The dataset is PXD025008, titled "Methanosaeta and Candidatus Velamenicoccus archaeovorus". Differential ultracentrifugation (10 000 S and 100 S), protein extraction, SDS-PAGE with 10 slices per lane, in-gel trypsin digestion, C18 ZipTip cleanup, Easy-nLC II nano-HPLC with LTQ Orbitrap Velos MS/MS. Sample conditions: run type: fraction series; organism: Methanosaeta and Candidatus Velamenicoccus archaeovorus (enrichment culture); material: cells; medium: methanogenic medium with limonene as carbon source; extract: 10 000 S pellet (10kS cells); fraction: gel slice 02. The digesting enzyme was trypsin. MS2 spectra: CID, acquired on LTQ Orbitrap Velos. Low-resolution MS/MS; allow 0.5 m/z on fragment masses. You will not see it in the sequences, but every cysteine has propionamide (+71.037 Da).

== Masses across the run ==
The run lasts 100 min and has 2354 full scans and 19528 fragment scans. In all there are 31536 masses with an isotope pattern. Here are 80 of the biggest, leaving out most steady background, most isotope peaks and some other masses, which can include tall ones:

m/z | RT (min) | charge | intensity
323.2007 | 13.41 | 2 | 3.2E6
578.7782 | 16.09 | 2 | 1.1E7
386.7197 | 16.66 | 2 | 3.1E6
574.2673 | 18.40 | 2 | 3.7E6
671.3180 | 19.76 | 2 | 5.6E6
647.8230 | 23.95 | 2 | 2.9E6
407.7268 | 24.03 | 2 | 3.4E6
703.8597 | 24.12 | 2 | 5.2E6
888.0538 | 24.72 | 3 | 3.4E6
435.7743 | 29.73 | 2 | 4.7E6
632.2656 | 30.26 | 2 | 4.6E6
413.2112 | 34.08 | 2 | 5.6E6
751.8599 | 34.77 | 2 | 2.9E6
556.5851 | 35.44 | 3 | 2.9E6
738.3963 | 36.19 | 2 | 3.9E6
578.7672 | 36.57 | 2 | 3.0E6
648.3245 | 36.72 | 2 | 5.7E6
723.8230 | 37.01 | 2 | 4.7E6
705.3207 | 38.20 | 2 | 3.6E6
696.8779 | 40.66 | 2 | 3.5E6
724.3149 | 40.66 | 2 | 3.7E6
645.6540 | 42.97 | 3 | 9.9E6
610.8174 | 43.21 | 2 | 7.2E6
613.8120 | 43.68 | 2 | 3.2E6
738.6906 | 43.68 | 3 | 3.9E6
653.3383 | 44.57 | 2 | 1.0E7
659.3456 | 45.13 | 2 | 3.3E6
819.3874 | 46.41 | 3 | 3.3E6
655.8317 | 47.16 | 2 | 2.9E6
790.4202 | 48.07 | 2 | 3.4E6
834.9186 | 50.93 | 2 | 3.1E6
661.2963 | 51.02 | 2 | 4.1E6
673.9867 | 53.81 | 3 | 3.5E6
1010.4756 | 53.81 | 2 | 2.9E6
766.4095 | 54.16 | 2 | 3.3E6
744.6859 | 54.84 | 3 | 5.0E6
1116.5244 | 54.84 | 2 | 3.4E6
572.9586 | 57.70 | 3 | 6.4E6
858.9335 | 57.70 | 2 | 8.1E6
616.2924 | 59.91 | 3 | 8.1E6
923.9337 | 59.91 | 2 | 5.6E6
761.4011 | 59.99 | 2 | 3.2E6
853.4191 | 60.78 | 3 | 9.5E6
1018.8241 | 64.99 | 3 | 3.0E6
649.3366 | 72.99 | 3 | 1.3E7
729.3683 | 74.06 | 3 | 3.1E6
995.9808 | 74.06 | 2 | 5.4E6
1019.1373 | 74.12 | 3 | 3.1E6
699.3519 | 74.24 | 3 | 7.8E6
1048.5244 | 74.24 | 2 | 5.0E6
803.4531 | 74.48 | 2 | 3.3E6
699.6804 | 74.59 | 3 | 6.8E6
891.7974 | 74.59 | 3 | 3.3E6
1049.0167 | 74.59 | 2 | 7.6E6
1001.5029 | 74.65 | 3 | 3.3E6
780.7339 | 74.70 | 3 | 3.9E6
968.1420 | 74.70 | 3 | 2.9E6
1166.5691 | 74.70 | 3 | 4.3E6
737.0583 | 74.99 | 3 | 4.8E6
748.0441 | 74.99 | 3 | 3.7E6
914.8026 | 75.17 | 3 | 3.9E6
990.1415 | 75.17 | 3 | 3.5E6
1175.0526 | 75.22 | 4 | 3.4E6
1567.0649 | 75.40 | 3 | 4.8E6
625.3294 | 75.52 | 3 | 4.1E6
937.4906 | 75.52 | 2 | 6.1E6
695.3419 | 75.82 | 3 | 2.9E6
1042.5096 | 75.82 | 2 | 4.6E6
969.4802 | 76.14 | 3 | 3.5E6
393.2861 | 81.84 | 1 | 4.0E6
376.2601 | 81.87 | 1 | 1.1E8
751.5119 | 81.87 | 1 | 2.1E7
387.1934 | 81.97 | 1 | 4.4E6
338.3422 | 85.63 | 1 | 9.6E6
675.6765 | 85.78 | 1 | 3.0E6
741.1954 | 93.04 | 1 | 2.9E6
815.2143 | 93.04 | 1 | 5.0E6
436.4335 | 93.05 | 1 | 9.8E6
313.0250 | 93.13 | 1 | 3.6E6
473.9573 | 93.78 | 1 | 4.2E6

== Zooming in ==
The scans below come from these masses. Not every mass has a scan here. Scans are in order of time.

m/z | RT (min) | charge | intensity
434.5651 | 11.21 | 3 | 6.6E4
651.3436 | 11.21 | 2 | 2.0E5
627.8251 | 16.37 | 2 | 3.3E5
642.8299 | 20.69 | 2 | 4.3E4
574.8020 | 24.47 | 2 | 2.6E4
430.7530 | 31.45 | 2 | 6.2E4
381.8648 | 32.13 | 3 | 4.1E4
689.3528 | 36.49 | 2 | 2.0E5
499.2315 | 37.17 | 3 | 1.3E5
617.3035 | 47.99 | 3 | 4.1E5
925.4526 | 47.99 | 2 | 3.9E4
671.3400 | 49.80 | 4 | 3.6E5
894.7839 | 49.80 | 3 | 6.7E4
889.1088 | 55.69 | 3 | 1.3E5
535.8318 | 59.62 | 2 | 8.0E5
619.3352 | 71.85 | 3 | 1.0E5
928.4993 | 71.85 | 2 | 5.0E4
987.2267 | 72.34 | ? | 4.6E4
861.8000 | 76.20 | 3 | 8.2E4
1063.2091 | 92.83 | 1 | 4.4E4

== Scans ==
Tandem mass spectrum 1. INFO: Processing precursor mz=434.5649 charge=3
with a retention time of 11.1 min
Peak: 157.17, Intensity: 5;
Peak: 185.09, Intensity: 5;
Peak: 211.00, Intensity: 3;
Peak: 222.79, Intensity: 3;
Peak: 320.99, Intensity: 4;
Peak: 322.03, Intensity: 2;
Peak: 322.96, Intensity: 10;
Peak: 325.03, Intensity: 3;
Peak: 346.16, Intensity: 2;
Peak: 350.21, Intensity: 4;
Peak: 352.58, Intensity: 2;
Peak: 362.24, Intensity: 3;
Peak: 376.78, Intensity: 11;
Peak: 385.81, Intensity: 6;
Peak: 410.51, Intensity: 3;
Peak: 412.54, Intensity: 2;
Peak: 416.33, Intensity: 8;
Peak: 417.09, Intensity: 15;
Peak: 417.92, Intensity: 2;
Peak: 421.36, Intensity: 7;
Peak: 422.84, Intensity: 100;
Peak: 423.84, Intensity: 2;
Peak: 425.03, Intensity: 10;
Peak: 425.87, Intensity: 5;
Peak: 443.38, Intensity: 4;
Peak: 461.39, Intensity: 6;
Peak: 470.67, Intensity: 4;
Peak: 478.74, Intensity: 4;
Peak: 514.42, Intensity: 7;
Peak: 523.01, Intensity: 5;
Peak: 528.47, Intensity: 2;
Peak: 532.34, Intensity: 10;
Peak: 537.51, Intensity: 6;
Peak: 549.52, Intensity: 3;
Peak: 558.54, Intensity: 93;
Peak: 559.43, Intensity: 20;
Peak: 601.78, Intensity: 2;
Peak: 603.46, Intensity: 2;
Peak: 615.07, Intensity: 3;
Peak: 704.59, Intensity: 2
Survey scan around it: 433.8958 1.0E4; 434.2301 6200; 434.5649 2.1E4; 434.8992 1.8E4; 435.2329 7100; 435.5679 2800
Likeliest peptide: QQAAAQTAAVSQK, strong
Peak identities: 362.24 (y(3)), 461.39 (y(4)), 532.34 (y(5)), 603.46 (y(6)), 704.59 (y(7)), 417.09 (y(8)^2), 385.81 (b(8)^2), 421.36 (b(9)^2), 376.78 (b(8)-H2O^2)

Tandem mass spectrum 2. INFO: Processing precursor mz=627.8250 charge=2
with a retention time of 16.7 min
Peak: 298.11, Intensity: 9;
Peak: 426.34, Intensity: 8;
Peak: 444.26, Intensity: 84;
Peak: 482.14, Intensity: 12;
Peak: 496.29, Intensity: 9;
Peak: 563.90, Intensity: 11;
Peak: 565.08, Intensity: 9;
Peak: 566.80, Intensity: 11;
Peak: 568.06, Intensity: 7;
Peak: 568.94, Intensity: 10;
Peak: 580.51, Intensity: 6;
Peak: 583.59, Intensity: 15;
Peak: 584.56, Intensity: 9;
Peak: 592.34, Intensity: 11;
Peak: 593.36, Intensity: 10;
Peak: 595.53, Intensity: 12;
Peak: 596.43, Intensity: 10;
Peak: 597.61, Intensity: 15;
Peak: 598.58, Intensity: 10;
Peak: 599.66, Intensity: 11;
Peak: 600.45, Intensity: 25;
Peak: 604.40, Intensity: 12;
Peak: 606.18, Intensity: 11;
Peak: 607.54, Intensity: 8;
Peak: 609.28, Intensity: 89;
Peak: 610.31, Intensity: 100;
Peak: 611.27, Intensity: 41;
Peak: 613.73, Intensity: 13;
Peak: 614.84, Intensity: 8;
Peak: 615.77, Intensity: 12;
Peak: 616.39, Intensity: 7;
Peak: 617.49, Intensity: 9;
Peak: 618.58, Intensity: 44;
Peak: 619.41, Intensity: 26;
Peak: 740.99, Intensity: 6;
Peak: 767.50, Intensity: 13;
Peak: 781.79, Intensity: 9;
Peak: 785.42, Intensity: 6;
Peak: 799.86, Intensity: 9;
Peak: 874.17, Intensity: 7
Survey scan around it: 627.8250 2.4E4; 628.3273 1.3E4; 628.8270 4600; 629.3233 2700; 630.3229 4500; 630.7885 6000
Likeliest peptide: no peptide assigned

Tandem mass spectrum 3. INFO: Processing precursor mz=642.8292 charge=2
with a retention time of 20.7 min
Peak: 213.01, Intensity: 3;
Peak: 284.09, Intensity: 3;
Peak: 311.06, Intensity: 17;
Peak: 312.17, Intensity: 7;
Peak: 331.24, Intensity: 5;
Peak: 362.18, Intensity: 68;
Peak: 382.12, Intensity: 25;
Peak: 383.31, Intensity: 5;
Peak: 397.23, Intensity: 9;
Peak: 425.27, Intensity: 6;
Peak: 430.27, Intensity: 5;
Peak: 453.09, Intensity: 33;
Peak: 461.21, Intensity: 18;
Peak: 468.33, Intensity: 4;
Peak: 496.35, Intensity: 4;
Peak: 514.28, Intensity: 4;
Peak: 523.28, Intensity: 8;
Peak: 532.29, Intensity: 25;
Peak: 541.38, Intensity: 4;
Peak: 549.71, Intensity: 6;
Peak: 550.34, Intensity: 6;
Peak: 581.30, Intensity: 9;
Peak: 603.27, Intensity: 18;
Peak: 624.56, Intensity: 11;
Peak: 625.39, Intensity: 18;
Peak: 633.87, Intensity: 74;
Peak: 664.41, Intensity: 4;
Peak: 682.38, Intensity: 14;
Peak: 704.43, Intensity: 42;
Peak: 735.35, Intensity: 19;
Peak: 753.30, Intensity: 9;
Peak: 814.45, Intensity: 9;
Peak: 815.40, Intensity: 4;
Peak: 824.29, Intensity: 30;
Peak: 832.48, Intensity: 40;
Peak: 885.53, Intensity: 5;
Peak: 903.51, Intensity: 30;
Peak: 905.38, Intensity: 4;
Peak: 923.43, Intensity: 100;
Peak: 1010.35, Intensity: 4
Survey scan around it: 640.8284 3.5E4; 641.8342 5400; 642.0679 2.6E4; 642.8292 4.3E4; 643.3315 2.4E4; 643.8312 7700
Against scan 1, the neutral mass is about 17.03 Da lighter. Recurring here: scan 1's y(3), y(4), y(5), y(6) and y(7).
Likeliest peptide: [-17.0265]-QQAAAQTAAVSQK, very strong
Peak identities: 362.18 (y(3)), 461.21 (y(4)), 532.29 (y(5)), 603.27 (y(6)), 704.43 (y(7)), 832.48 (y(8)), 903.51 (y(9)), 523.28 (y(11)^2), 311.06 (b(3)), 382.12 (b(4)), 453.09 (b(5)), 581.30 (b(6)), 682.38 (b(7)), 753.30 (b(8)), 824.29 (b(9)), 923.43 (b(10)), 1010.35 (b(11)), 814.45 (y(8)-H2O), 885.53 (y(9)-H2O), 664.41 (b(7)-H2O), 735.35 (b(8)-H2O), 905.38 (b(10)-H2O), 425.27 (a(5)), 633.87 (prec-H2O^2), 383.31 (b(4) isotope)

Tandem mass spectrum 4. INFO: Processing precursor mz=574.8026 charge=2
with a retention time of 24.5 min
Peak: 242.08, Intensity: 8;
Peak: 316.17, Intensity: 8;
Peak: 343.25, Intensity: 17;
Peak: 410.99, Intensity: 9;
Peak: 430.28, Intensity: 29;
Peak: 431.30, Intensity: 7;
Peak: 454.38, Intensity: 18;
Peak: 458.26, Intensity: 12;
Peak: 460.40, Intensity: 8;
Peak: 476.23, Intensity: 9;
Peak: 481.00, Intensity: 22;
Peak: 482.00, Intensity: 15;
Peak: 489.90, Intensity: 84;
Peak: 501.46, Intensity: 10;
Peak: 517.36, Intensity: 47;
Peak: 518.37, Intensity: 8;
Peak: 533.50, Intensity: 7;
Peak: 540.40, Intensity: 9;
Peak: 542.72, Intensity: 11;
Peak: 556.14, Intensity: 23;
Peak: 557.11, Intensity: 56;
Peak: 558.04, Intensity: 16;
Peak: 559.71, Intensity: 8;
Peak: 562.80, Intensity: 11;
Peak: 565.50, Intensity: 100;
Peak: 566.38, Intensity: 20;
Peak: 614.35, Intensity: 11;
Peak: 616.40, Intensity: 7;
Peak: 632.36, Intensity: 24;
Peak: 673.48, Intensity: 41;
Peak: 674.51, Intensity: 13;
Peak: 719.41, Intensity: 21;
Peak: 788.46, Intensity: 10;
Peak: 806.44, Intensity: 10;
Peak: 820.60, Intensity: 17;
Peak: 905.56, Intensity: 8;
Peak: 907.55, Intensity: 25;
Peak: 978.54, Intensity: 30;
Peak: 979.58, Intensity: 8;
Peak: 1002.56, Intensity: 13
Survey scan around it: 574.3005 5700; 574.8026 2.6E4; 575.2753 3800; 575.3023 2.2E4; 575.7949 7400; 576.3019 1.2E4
Likeliest peptide: GIASM[+15.9949]GVSSPVK, very strong
Peak identities: 343.25 (y(3)), 430.28 (y(4)), 517.36 (y(5)), 616.40 (y(6)), 673.48 (y(7)), 820.60 (y(8)), 410.99 (y(8)^2), 907.55 (y(9)), 454.38 (y(9)^2), 978.54 (y(10)), 489.90 (y(10)^2), 242.08 (b(3)), 476.23 (b(5)), 632.36 (b(7)), 719.41 (b(8)), 806.44 (b(9)), 1002.56 (b(11)), 481.00 (y(10)-H2O^2), 458.26 (b(5)-H2O), 614.35 (b(7)-H2O), 788.46 (b(9)-H2O), 565.50 (prec-H2O^2), 431.30 (y(4) isotope), 518.37 (y(5) isotope), 674.51 (y(7) isotope), 979.58 (y(10) isotope)

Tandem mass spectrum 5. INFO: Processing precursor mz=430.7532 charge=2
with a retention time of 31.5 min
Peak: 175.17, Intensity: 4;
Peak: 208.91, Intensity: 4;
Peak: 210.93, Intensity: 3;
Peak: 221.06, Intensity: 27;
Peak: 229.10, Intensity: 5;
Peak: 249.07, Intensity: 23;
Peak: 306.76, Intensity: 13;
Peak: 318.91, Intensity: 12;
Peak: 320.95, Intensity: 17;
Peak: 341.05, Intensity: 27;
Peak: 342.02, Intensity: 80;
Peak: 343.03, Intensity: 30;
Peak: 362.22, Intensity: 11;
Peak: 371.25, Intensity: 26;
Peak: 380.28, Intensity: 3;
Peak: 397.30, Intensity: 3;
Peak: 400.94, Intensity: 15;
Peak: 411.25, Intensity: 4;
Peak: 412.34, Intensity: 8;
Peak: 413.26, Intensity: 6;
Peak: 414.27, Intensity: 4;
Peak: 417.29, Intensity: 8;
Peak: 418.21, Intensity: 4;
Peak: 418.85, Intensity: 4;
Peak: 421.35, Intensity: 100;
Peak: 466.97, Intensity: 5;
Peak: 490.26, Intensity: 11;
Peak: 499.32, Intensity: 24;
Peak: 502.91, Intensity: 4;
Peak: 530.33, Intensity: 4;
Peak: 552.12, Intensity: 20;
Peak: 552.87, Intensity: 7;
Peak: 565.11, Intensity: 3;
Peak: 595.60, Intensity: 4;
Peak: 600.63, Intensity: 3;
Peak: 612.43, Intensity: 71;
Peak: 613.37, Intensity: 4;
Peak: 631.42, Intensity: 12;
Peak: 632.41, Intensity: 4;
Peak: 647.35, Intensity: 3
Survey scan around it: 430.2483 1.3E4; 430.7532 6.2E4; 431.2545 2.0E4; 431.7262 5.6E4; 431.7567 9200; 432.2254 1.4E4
Likeliest peptide: TFLQPVR, very strong
Peak identities: 175.17 (y(1)), 371.25 (y(3)), 499.32 (y(4)), 612.43 (y(5)), 306.76 (y(5)^2), 380.28 (y(6)^2), 249.07 (b(2)), 362.22 (b(3)), 490.26 (b(4)), 221.06 (a(2)), 421.35 (prec-H2O^2), 613.37 (y(5) isotope)

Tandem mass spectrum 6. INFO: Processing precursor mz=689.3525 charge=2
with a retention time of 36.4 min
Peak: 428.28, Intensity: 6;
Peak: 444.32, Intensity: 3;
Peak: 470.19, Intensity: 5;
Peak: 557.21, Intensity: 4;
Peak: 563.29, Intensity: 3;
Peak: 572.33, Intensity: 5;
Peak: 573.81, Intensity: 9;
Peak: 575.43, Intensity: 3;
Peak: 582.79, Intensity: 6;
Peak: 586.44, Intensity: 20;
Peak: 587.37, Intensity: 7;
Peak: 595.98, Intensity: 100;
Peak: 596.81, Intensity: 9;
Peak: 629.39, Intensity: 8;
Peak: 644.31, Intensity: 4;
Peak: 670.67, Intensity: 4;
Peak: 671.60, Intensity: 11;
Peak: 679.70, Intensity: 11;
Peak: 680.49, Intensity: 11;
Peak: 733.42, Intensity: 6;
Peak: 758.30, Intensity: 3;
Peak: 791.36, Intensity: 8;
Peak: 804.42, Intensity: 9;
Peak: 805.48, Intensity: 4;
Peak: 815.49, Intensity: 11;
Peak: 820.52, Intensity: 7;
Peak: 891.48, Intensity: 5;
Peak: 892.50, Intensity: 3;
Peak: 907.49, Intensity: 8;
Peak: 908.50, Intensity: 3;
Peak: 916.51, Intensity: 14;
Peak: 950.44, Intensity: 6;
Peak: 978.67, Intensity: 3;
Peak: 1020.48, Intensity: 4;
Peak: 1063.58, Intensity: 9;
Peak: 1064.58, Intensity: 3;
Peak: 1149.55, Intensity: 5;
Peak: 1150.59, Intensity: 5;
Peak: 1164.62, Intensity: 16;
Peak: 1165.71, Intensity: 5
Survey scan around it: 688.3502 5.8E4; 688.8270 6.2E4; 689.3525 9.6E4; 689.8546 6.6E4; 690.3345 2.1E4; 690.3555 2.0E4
Likeliest peptide: NVTFTGEGGSPLAK, very strong
Peak identities: 428.28 (y(4)), 572.33 (y(6)), 629.39 (y(7)), 815.49 (y(9)), 916.51 (y(10)), 1063.58 (y(11)), 1164.62 (y(12)), 582.79 (y(12)^2), 563.29 (b(5)), 950.44 (b(10)), 573.81 (y(12)-H2O^2), 444.32 (b(4)-H2O), 680.49 (prec-H2O^2), 1064.58 (y(11) isotope), 1165.71 (y(12) isotope)

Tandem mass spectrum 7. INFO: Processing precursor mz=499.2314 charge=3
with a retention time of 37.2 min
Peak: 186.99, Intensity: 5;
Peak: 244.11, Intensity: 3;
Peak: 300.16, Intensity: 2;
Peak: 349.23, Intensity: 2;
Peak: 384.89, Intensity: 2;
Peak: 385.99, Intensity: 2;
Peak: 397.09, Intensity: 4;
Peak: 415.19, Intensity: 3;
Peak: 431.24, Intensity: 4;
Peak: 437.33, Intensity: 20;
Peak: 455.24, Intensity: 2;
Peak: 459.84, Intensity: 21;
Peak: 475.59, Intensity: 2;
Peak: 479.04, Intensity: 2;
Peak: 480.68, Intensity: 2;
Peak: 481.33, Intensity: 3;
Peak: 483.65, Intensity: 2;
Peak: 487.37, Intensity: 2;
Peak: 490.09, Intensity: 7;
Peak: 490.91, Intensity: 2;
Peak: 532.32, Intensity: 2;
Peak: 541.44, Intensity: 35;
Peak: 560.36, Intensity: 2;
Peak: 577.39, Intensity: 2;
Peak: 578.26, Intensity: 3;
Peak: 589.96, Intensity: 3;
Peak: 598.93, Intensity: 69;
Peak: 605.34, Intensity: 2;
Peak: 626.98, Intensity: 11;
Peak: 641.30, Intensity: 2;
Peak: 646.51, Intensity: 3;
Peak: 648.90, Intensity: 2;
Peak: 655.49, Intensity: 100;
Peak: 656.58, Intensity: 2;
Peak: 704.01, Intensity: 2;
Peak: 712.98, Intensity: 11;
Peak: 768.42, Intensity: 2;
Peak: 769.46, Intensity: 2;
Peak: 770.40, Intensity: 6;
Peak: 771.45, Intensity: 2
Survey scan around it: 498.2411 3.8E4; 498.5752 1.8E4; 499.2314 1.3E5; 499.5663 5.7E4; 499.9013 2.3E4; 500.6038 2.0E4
Likeliest peptide: ADIDYGFTEAHTR, very strong
Peak identities: 431.24 (y(7)^2), 459.84 (y(8)^2), 541.44 (y(9)^2), 598.93 (y(10)^2), 655.49 (y(11)^2), 437.33 (y(11)^3), 712.98 (y(12)^2), 186.99 (b(2)), 300.16 (b(3)), 415.19 (b(4)), 578.26 (b(5)), 589.96 (y(10)-H2O^2), 397.09 (b(4)-H2O)

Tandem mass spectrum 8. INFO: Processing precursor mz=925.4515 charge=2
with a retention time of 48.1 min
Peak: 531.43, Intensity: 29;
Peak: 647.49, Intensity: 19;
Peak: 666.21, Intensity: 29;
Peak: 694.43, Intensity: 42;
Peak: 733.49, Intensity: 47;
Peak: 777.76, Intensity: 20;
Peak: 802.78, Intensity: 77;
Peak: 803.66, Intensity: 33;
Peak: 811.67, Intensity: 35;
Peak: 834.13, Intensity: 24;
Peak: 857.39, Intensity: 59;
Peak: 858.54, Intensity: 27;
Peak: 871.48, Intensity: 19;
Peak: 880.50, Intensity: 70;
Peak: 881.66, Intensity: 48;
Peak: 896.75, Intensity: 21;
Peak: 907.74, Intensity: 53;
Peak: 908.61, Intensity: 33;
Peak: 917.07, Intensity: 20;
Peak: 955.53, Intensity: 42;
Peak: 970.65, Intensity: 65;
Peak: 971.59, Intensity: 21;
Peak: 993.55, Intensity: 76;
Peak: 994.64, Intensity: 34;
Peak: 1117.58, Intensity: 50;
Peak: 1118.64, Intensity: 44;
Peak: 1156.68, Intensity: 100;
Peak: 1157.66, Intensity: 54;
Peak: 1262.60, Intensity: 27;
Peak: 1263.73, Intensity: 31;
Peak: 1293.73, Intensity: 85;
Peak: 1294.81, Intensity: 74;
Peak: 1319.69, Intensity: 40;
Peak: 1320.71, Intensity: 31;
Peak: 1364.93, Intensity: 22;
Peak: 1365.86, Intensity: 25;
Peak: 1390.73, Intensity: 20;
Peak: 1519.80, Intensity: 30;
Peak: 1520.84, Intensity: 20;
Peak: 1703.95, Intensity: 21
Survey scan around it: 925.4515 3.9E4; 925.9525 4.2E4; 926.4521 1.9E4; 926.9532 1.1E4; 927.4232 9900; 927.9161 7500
Likeliest peptide: VEQEAHYLFSDAELAK, very strong
Peak identities: 531.43 (y(5)), 733.49 (y(7)), 880.50 (y(8)), 993.55 (y(9)), 1156.68 (y(10)), 1293.73 (y(11)), 647.49 (y(11)^2), 1364.93 (y(12)), 811.67 (y(14)^2), 694.43 (b(6)), 857.39 (b(7)), 970.65 (b(8)), 1117.58 (b(9)), 1319.69 (b(11)), 1390.73 (b(12)), 1519.80 (b(13)), 1703.95 (b(15)), 858.54 (b(7) isotope), 881.66 (y(8) isotope), 971.59 (b(8) isotope), 994.64 (y(9) isotope), 1118.64 (b(9) isotope), 1157.66 (y(10) isotope), 1294.81 (y(11) isotope), 1320.71 (b(11) isotope), 1520.84 (b(13) isotope)

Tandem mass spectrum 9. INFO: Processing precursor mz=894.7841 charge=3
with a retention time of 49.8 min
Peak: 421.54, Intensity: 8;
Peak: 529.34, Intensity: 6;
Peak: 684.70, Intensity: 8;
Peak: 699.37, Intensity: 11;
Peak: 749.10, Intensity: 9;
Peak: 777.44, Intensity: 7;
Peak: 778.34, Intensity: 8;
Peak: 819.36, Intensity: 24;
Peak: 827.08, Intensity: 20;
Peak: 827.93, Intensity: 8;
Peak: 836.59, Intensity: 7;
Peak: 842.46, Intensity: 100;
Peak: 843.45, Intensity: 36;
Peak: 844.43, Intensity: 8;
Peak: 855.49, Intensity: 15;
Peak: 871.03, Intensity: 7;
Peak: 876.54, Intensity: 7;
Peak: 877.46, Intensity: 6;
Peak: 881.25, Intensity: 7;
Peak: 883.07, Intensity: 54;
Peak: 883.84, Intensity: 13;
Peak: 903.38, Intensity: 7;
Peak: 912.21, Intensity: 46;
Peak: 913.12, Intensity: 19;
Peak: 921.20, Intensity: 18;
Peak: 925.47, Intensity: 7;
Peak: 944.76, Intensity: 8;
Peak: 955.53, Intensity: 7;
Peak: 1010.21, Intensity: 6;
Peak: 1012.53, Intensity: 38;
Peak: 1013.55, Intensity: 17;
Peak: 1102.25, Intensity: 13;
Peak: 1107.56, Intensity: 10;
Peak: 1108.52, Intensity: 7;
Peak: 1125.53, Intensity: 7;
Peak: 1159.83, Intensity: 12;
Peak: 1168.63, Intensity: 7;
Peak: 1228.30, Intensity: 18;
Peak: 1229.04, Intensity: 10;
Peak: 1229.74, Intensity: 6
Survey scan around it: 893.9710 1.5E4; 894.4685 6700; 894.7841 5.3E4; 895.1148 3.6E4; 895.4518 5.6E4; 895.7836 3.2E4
Likeliest peptide: QVHDSVEFSIKDEGVGIPQEEIAR, strong
Peak identities: 842.46 (y(7)), 955.53 (y(8)), 1012.53 (y(9)), 1168.63 (y(11)), 871.03 (y(16)^2), 944.76 (y(17)^2), 1102.25 (y(20)^2), 1159.83 (y(21)^2), 1228.30 (y(22)^2), 819.36 (y(22)^3), 921.20 (b(17)^2), 778.34 (b(7)-NH3), 925.47 (b(8)-NH3), 1125.53 (b(10)-NH3), 749.10 (b(13)-H2O^2), 827.08 (b(15)-H2O^2), 855.49 (b(16)-H2O^2), 912.21 (b(17)-H2O^2), 684.70 (b(12)-H2O^2 or b(12)-NH3^2), 843.45 (y(7) isotope), 1013.55 (y(9) isotope)

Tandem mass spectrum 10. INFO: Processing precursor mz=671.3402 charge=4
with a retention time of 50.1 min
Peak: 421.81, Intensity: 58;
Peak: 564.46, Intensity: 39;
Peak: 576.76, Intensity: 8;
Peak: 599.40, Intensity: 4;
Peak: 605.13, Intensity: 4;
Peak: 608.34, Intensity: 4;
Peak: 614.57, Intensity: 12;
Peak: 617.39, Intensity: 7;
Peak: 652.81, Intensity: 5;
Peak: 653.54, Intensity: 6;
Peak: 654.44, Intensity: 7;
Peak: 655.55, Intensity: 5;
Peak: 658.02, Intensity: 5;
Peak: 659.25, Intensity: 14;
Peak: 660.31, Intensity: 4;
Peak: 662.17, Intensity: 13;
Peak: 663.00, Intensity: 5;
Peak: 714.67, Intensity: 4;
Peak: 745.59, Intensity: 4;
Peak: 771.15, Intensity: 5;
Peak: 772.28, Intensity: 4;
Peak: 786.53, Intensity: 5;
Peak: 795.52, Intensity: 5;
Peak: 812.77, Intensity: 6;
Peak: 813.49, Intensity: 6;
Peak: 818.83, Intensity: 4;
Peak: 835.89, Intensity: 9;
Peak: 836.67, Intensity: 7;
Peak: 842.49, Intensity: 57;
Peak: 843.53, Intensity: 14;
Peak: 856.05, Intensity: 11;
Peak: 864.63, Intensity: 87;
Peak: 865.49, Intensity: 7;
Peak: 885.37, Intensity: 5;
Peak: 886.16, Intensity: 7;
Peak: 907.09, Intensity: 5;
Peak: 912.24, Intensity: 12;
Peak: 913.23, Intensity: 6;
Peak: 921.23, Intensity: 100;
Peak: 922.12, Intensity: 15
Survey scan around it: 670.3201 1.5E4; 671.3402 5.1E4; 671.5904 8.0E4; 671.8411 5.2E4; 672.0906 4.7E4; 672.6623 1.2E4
Likeliest peptide: QVHDSVEFSIKDEGVGIPQEEIAR, strong
Peak identities: 617.39 (y(5)), 842.49 (y(7)), 421.81 (y(7)^2), 771.15 (y(14)^2), 795.52 (b(7)), 786.53 (b(14)^2), 835.89 (b(15)^2), 864.63 (b(16)^2), 921.23 (b(17)^2), 614.57 (b(17)^3), 599.40 (y(5)-H2O), 912.24 (b(17)-H2O^2), 843.53 (y(7) isotope)

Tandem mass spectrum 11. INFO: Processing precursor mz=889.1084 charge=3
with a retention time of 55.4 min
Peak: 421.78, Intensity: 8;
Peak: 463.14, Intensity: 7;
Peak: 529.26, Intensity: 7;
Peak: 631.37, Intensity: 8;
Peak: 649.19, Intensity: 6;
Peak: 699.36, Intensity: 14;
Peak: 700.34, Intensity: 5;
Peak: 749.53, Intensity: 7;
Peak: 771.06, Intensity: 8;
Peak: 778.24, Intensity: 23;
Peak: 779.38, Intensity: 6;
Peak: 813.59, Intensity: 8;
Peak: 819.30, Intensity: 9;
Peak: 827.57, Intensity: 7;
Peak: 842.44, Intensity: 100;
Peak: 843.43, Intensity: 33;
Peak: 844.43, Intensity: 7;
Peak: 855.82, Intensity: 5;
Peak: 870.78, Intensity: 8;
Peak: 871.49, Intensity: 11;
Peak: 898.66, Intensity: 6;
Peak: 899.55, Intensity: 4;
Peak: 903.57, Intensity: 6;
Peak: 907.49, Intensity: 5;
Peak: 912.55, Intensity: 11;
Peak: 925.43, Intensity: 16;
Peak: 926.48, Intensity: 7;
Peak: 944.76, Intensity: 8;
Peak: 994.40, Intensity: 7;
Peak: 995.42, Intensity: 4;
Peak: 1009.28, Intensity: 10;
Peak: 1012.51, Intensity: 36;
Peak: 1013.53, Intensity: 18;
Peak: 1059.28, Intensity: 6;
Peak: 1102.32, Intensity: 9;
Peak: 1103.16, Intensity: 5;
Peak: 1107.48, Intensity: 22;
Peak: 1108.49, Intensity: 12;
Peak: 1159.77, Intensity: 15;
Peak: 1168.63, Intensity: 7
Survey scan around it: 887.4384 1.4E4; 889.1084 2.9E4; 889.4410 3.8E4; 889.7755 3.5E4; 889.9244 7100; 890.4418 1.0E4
Relative to scan 9, this peptide measures about 17.03 Da lighter. Recurring here: scan 9's y(7), y(9), y(11), y(17)^2, y(20)^2 and y(21)^2. Moved by the same mass, divided by the ion's charge: that scan's b(17)^2 to 912.55.
Likeliest peptide: [-17.0265]-QVHDSVEFSIKDEGVGIPQEEIAR, strong
Peak identities: 842.44 (y(7)), 421.78 (y(7)^2), 1012.51 (y(9)), 1168.63 (y(11)), 771.06 (y(14)^2), 944.76 (y(17)^2), 1009.28 (y(18)^2), 1102.32 (y(20)^2), 1159.77 (y(21)^2), 778.24 (b(7)), 925.43 (b(8)), 749.53 (b(13)^2), 855.82 (b(16)^2), 912.55 (b(17)^2), 631.37 (b(6)-H2O), 907.49 (b(8)-H2O), 994.40 (b(9)-H2O), 1107.48 (b(10)-H2O), 903.57 (b(17)-H2O^2), 779.38 (b(7) isotope), 843.43 (y(7) isotope), 926.48 (b(8) isotope), 1013.53 (y(9) isotope)

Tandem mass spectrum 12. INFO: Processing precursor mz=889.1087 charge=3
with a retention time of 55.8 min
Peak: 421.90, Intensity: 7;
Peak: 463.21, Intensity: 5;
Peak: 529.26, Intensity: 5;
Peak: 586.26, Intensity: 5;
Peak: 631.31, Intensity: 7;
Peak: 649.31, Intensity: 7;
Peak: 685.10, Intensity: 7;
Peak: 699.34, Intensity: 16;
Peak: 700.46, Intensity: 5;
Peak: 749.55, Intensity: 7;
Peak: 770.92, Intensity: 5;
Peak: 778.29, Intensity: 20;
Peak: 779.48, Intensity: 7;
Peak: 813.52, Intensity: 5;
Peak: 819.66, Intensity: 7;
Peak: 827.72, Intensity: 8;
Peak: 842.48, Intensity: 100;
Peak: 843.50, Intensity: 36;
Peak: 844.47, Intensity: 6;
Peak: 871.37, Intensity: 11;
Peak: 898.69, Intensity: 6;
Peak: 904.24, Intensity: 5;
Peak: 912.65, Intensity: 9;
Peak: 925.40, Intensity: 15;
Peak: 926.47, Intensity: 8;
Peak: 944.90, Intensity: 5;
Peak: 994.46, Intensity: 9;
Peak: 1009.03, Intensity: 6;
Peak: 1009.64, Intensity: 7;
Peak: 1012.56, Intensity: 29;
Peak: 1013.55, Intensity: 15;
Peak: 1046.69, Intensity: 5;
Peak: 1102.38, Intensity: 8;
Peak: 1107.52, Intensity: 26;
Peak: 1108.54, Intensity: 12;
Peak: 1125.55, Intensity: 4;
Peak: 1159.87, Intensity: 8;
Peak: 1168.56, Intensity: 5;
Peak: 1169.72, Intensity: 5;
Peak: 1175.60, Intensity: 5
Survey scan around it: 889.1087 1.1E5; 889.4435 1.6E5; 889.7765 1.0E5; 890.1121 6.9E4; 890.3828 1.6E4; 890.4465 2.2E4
The same precursor as scan 11 and at about the same time. The peaks in common include that scan's b(17)^2, y(7), y(7)^2, y(9), y(11), y(14)^2, y(18)^2 and y(20)^2.
Likeliest peptide: [-17.0265]-QVHDSVEFSIKDEGVGIPQEEIAR, strong
Peak identities: 842.48 (y(7)), 421.90 (y(7)^2), 1012.56 (y(9)), 1168.56 (y(11)), 770.92 (y(14)^2), 871.37 (y(16)^2), 1009.03 (y(18)^2), 1102.38 (y(20)^2), 463.21 (b(4)), 778.29 (b(7)), 925.40 (b(8)), 1125.55 (b(10)), 749.55 (b(13)^2), 912.65 (b(17)^2), 631.31 (b(6)-H2O), 994.46 (b(9)-H2O), 1107.52 (b(10)-H2O), 779.48 (b(7) isotope), 843.50 (y(7) isotope), 926.47 (b(8) isotope), 1013.55 (y(9) isotope)

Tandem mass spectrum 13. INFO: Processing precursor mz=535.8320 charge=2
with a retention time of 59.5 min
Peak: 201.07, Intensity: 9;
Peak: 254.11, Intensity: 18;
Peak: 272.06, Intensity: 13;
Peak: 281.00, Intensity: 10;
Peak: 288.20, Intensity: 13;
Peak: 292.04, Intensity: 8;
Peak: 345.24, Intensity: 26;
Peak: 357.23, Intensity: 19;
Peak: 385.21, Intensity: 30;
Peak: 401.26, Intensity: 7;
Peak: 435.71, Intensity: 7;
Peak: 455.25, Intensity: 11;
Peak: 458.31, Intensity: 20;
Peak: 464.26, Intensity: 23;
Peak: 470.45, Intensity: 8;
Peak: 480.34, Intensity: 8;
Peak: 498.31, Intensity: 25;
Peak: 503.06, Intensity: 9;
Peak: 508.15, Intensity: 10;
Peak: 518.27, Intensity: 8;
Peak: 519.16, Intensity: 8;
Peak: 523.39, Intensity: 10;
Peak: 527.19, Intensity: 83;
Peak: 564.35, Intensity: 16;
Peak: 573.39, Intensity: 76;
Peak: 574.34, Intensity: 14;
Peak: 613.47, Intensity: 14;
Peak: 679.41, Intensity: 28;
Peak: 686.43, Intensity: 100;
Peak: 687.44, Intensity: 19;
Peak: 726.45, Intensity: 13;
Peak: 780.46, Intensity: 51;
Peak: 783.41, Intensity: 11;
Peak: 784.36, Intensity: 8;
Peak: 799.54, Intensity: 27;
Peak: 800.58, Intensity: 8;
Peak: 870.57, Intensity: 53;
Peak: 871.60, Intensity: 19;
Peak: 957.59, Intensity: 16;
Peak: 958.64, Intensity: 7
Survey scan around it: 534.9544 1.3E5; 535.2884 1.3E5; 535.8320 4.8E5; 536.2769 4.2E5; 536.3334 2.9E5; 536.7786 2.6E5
Likeliest peptide: ISALLDIGLR, very strong
Peak identities: 288.20 (y(2)), 345.24 (y(3)), 458.31 (y(4)), 573.39 (y(5)), 686.43 (y(6)), 799.54 (y(7)), 870.57 (y(8)), 435.71 (y(8)^2), 957.59 (y(9)), 201.07 (b(2)), 272.06 (b(3)), 385.21 (b(4)), 498.31 (b(5)), 613.47 (b(6)), 726.45 (b(7)), 783.41 (b(8)), 254.11 (b(3)-H2O), 480.34 (b(5)-H2O), 357.23 (a(4)), 527.19 (prec-H2O^2), 574.34 (y(5) isotope), 687.44 (y(6) isotope), 800.58 (y(7) isotope), 871.60 (y(8) isotope), 958.64 (y(9) isotope)

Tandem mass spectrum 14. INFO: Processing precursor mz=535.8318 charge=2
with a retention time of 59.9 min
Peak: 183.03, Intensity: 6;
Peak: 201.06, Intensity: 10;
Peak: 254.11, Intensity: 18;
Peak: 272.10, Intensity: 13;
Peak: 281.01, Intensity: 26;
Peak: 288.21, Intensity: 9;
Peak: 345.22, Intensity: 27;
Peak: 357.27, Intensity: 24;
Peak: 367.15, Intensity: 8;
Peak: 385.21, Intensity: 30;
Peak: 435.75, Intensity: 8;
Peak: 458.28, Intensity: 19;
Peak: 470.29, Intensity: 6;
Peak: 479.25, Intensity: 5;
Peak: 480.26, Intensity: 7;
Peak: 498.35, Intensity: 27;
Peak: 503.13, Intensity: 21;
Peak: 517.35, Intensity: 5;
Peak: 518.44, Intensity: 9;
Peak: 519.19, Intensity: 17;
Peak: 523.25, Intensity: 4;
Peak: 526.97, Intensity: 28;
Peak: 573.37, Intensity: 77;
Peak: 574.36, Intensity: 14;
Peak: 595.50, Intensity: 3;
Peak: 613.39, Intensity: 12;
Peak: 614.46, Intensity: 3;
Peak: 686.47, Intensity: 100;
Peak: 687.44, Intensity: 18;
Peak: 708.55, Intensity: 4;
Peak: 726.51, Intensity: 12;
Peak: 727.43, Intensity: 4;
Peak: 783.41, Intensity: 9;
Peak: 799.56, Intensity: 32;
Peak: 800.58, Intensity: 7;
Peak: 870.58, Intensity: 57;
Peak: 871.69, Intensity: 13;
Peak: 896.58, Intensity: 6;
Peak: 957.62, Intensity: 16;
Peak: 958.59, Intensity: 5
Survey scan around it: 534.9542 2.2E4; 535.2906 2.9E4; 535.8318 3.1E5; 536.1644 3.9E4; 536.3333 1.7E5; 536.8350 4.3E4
Same precursor as scan 13 and at about the same time. Recurring here: that scan's y(3), y(4), y(5), y(6), y(7), y(8), y(8)^2 and y(9).
Likeliest peptide: ISALLDIGLR, very strong
Peak identities: 288.21 (y(2)), 345.22 (y(3)), 458.28 (y(4)), 573.37 (y(5)), 686.47 (y(6)), 799.56 (y(7)), 870.58 (y(8)), 435.75 (y(8)^2), 957.62 (y(9)), 479.25 (y(9)^2), 201.06 (b(2)), 272.10 (b(3)), 385.21 (b(4)), 498.35 (b(5)), 613.39 (b(6)), 726.51 (b(7)), 783.41 (b(8)), 896.58 (b(9)), 183.03 (b(2)-H2O), 254.11 (b(3)-H2O), 367.15 (b(4)-H2O), 480.26 (b(5)-H2O), 595.50 (b(6)-H2O), 708.55 (b(7)-H2O), 357.27 (a(4)), 526.97 (prec-H2O^2), 574.36 (y(5) isotope), 614.46 (b(6) isotope), 687.44 (y(6) isotope), 727.43 (b(7) isotope), 800.58 (y(7) isotope), 871.69 (y(8) isotope), 958.59 (y(9) isotope)

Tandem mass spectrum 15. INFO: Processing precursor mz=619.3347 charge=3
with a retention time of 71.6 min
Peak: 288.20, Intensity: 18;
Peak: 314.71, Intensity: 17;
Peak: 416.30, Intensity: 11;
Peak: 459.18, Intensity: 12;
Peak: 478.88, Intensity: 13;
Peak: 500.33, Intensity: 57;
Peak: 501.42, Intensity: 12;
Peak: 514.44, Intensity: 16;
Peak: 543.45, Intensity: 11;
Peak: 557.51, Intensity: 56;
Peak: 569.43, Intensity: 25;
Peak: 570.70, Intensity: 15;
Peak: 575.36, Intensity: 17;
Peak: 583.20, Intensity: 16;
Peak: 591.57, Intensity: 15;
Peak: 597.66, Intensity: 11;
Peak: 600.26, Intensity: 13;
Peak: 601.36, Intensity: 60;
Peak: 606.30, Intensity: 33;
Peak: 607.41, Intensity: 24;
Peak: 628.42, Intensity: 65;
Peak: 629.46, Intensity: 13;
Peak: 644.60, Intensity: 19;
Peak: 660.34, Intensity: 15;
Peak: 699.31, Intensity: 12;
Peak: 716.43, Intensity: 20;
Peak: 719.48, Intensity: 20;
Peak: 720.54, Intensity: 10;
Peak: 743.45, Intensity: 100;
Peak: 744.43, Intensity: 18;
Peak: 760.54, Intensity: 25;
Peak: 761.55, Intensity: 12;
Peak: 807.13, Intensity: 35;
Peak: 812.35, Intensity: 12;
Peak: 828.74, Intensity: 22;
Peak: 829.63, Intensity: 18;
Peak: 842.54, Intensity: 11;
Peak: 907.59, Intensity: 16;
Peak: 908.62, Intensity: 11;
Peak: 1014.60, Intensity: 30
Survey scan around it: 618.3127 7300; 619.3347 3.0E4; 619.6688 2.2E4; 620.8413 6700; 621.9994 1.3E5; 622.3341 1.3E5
Likeliest peptide: LIDNIFLANVDPDIQR, very strong
Peak identities: 416.30 (y(3)), 628.42 (y(5)), 314.71 (y(5)^2), 743.45 (y(6)), 842.54 (y(7)), 478.88 (y(8)^2), 514.44 (y(9)^2), 644.60 (y(11)^2), 569.43 (b(5)), 716.43 (b(6)), 1014.60 (b(9)), 557.51 (b(10)^2), 629.46 (y(5) isotope), 744.43 (y(6) isotope)

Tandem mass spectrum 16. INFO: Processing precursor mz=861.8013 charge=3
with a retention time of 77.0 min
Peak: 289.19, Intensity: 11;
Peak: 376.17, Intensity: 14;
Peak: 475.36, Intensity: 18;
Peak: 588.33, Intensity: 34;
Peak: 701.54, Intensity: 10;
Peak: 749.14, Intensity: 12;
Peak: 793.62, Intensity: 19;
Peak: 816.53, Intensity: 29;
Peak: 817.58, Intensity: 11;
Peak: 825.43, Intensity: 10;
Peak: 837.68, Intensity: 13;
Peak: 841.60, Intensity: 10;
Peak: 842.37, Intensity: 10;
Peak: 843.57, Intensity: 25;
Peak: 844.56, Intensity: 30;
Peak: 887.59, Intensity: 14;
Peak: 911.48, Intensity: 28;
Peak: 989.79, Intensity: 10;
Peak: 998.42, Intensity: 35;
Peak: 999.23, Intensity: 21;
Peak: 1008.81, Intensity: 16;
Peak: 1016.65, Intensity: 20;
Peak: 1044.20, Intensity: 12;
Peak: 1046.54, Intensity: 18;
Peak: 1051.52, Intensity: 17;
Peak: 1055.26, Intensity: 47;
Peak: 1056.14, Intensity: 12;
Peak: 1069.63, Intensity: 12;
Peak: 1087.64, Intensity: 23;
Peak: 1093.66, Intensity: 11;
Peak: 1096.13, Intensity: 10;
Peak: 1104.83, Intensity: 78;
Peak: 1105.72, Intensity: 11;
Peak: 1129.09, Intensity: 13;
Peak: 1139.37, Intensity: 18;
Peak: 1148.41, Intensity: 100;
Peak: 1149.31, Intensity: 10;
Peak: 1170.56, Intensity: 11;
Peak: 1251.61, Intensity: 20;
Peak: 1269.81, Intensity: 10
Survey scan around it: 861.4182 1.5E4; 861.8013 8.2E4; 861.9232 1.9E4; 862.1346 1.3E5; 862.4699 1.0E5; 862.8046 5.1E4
Likeliest peptide: ILDIIEDVSATVNIAEADIIVSGGR, very strong
Peak identities: 289.19 (y(3)), 376.17 (y(4)), 475.36 (y(5)), 588.33 (y(6)), 701.54 (y(7)), 816.53 (y(8)), 887.59 (y(9)), 1016.65 (y(10)), 1087.64 (y(11)), 793.62 (y(16)^2), 1008.81 (y(20)^2), 911.48 (b(8)), 1069.63 (b(10)), 1269.81 (b(12)), 1055.26 (b(20)^2), 1104.83 (b(21)^2), 1148.41 (b(22)^2), 1051.52 (b(10)-H2O), 989.79 (b(19)-H2O^2), 1139.37 (b(22)-H2O^2), 749.14 (b(14)^2 or y(15)-H2O^2), 998.42 (b(9) or b(19)^2), 817.58 (y(8) isotope)

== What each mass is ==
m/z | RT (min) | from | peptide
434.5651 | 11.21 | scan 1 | QQAAAQTAAVSQK
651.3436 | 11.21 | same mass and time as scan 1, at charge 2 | QQAAAQTAAVSQK
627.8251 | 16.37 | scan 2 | unknown
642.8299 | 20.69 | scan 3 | [-17.0265]-QQAAAQTAAVSQK
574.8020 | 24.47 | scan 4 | GIASM[+15.9949]GVSSPVK
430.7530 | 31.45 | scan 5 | TFLQPVR
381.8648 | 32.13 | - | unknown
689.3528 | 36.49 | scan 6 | NVTFTGEGGSPLAK
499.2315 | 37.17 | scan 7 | ADIDYGFTEAHTR
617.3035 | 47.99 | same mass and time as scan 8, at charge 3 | VEQEAHYLFSDAELAK
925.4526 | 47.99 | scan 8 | VEQEAHYLFSDAELAK
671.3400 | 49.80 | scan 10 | QVHDSVEFSIKDEGVGIPQEEIAR
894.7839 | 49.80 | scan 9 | QVHDSVEFSIKDEGVGIPQEEIAR
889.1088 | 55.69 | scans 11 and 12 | [-17.0265]-QVHDSVEFSIKDEGVGIPQEEIAR
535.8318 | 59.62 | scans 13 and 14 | ISALLDIGLR
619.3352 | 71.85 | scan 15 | LIDNIFLANVDPDIQR
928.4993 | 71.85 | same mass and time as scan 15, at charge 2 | LIDNIFLANVDPDIQR
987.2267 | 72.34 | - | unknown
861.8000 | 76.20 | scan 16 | ILDIIEDVSATVNIAEADIIVSGGR
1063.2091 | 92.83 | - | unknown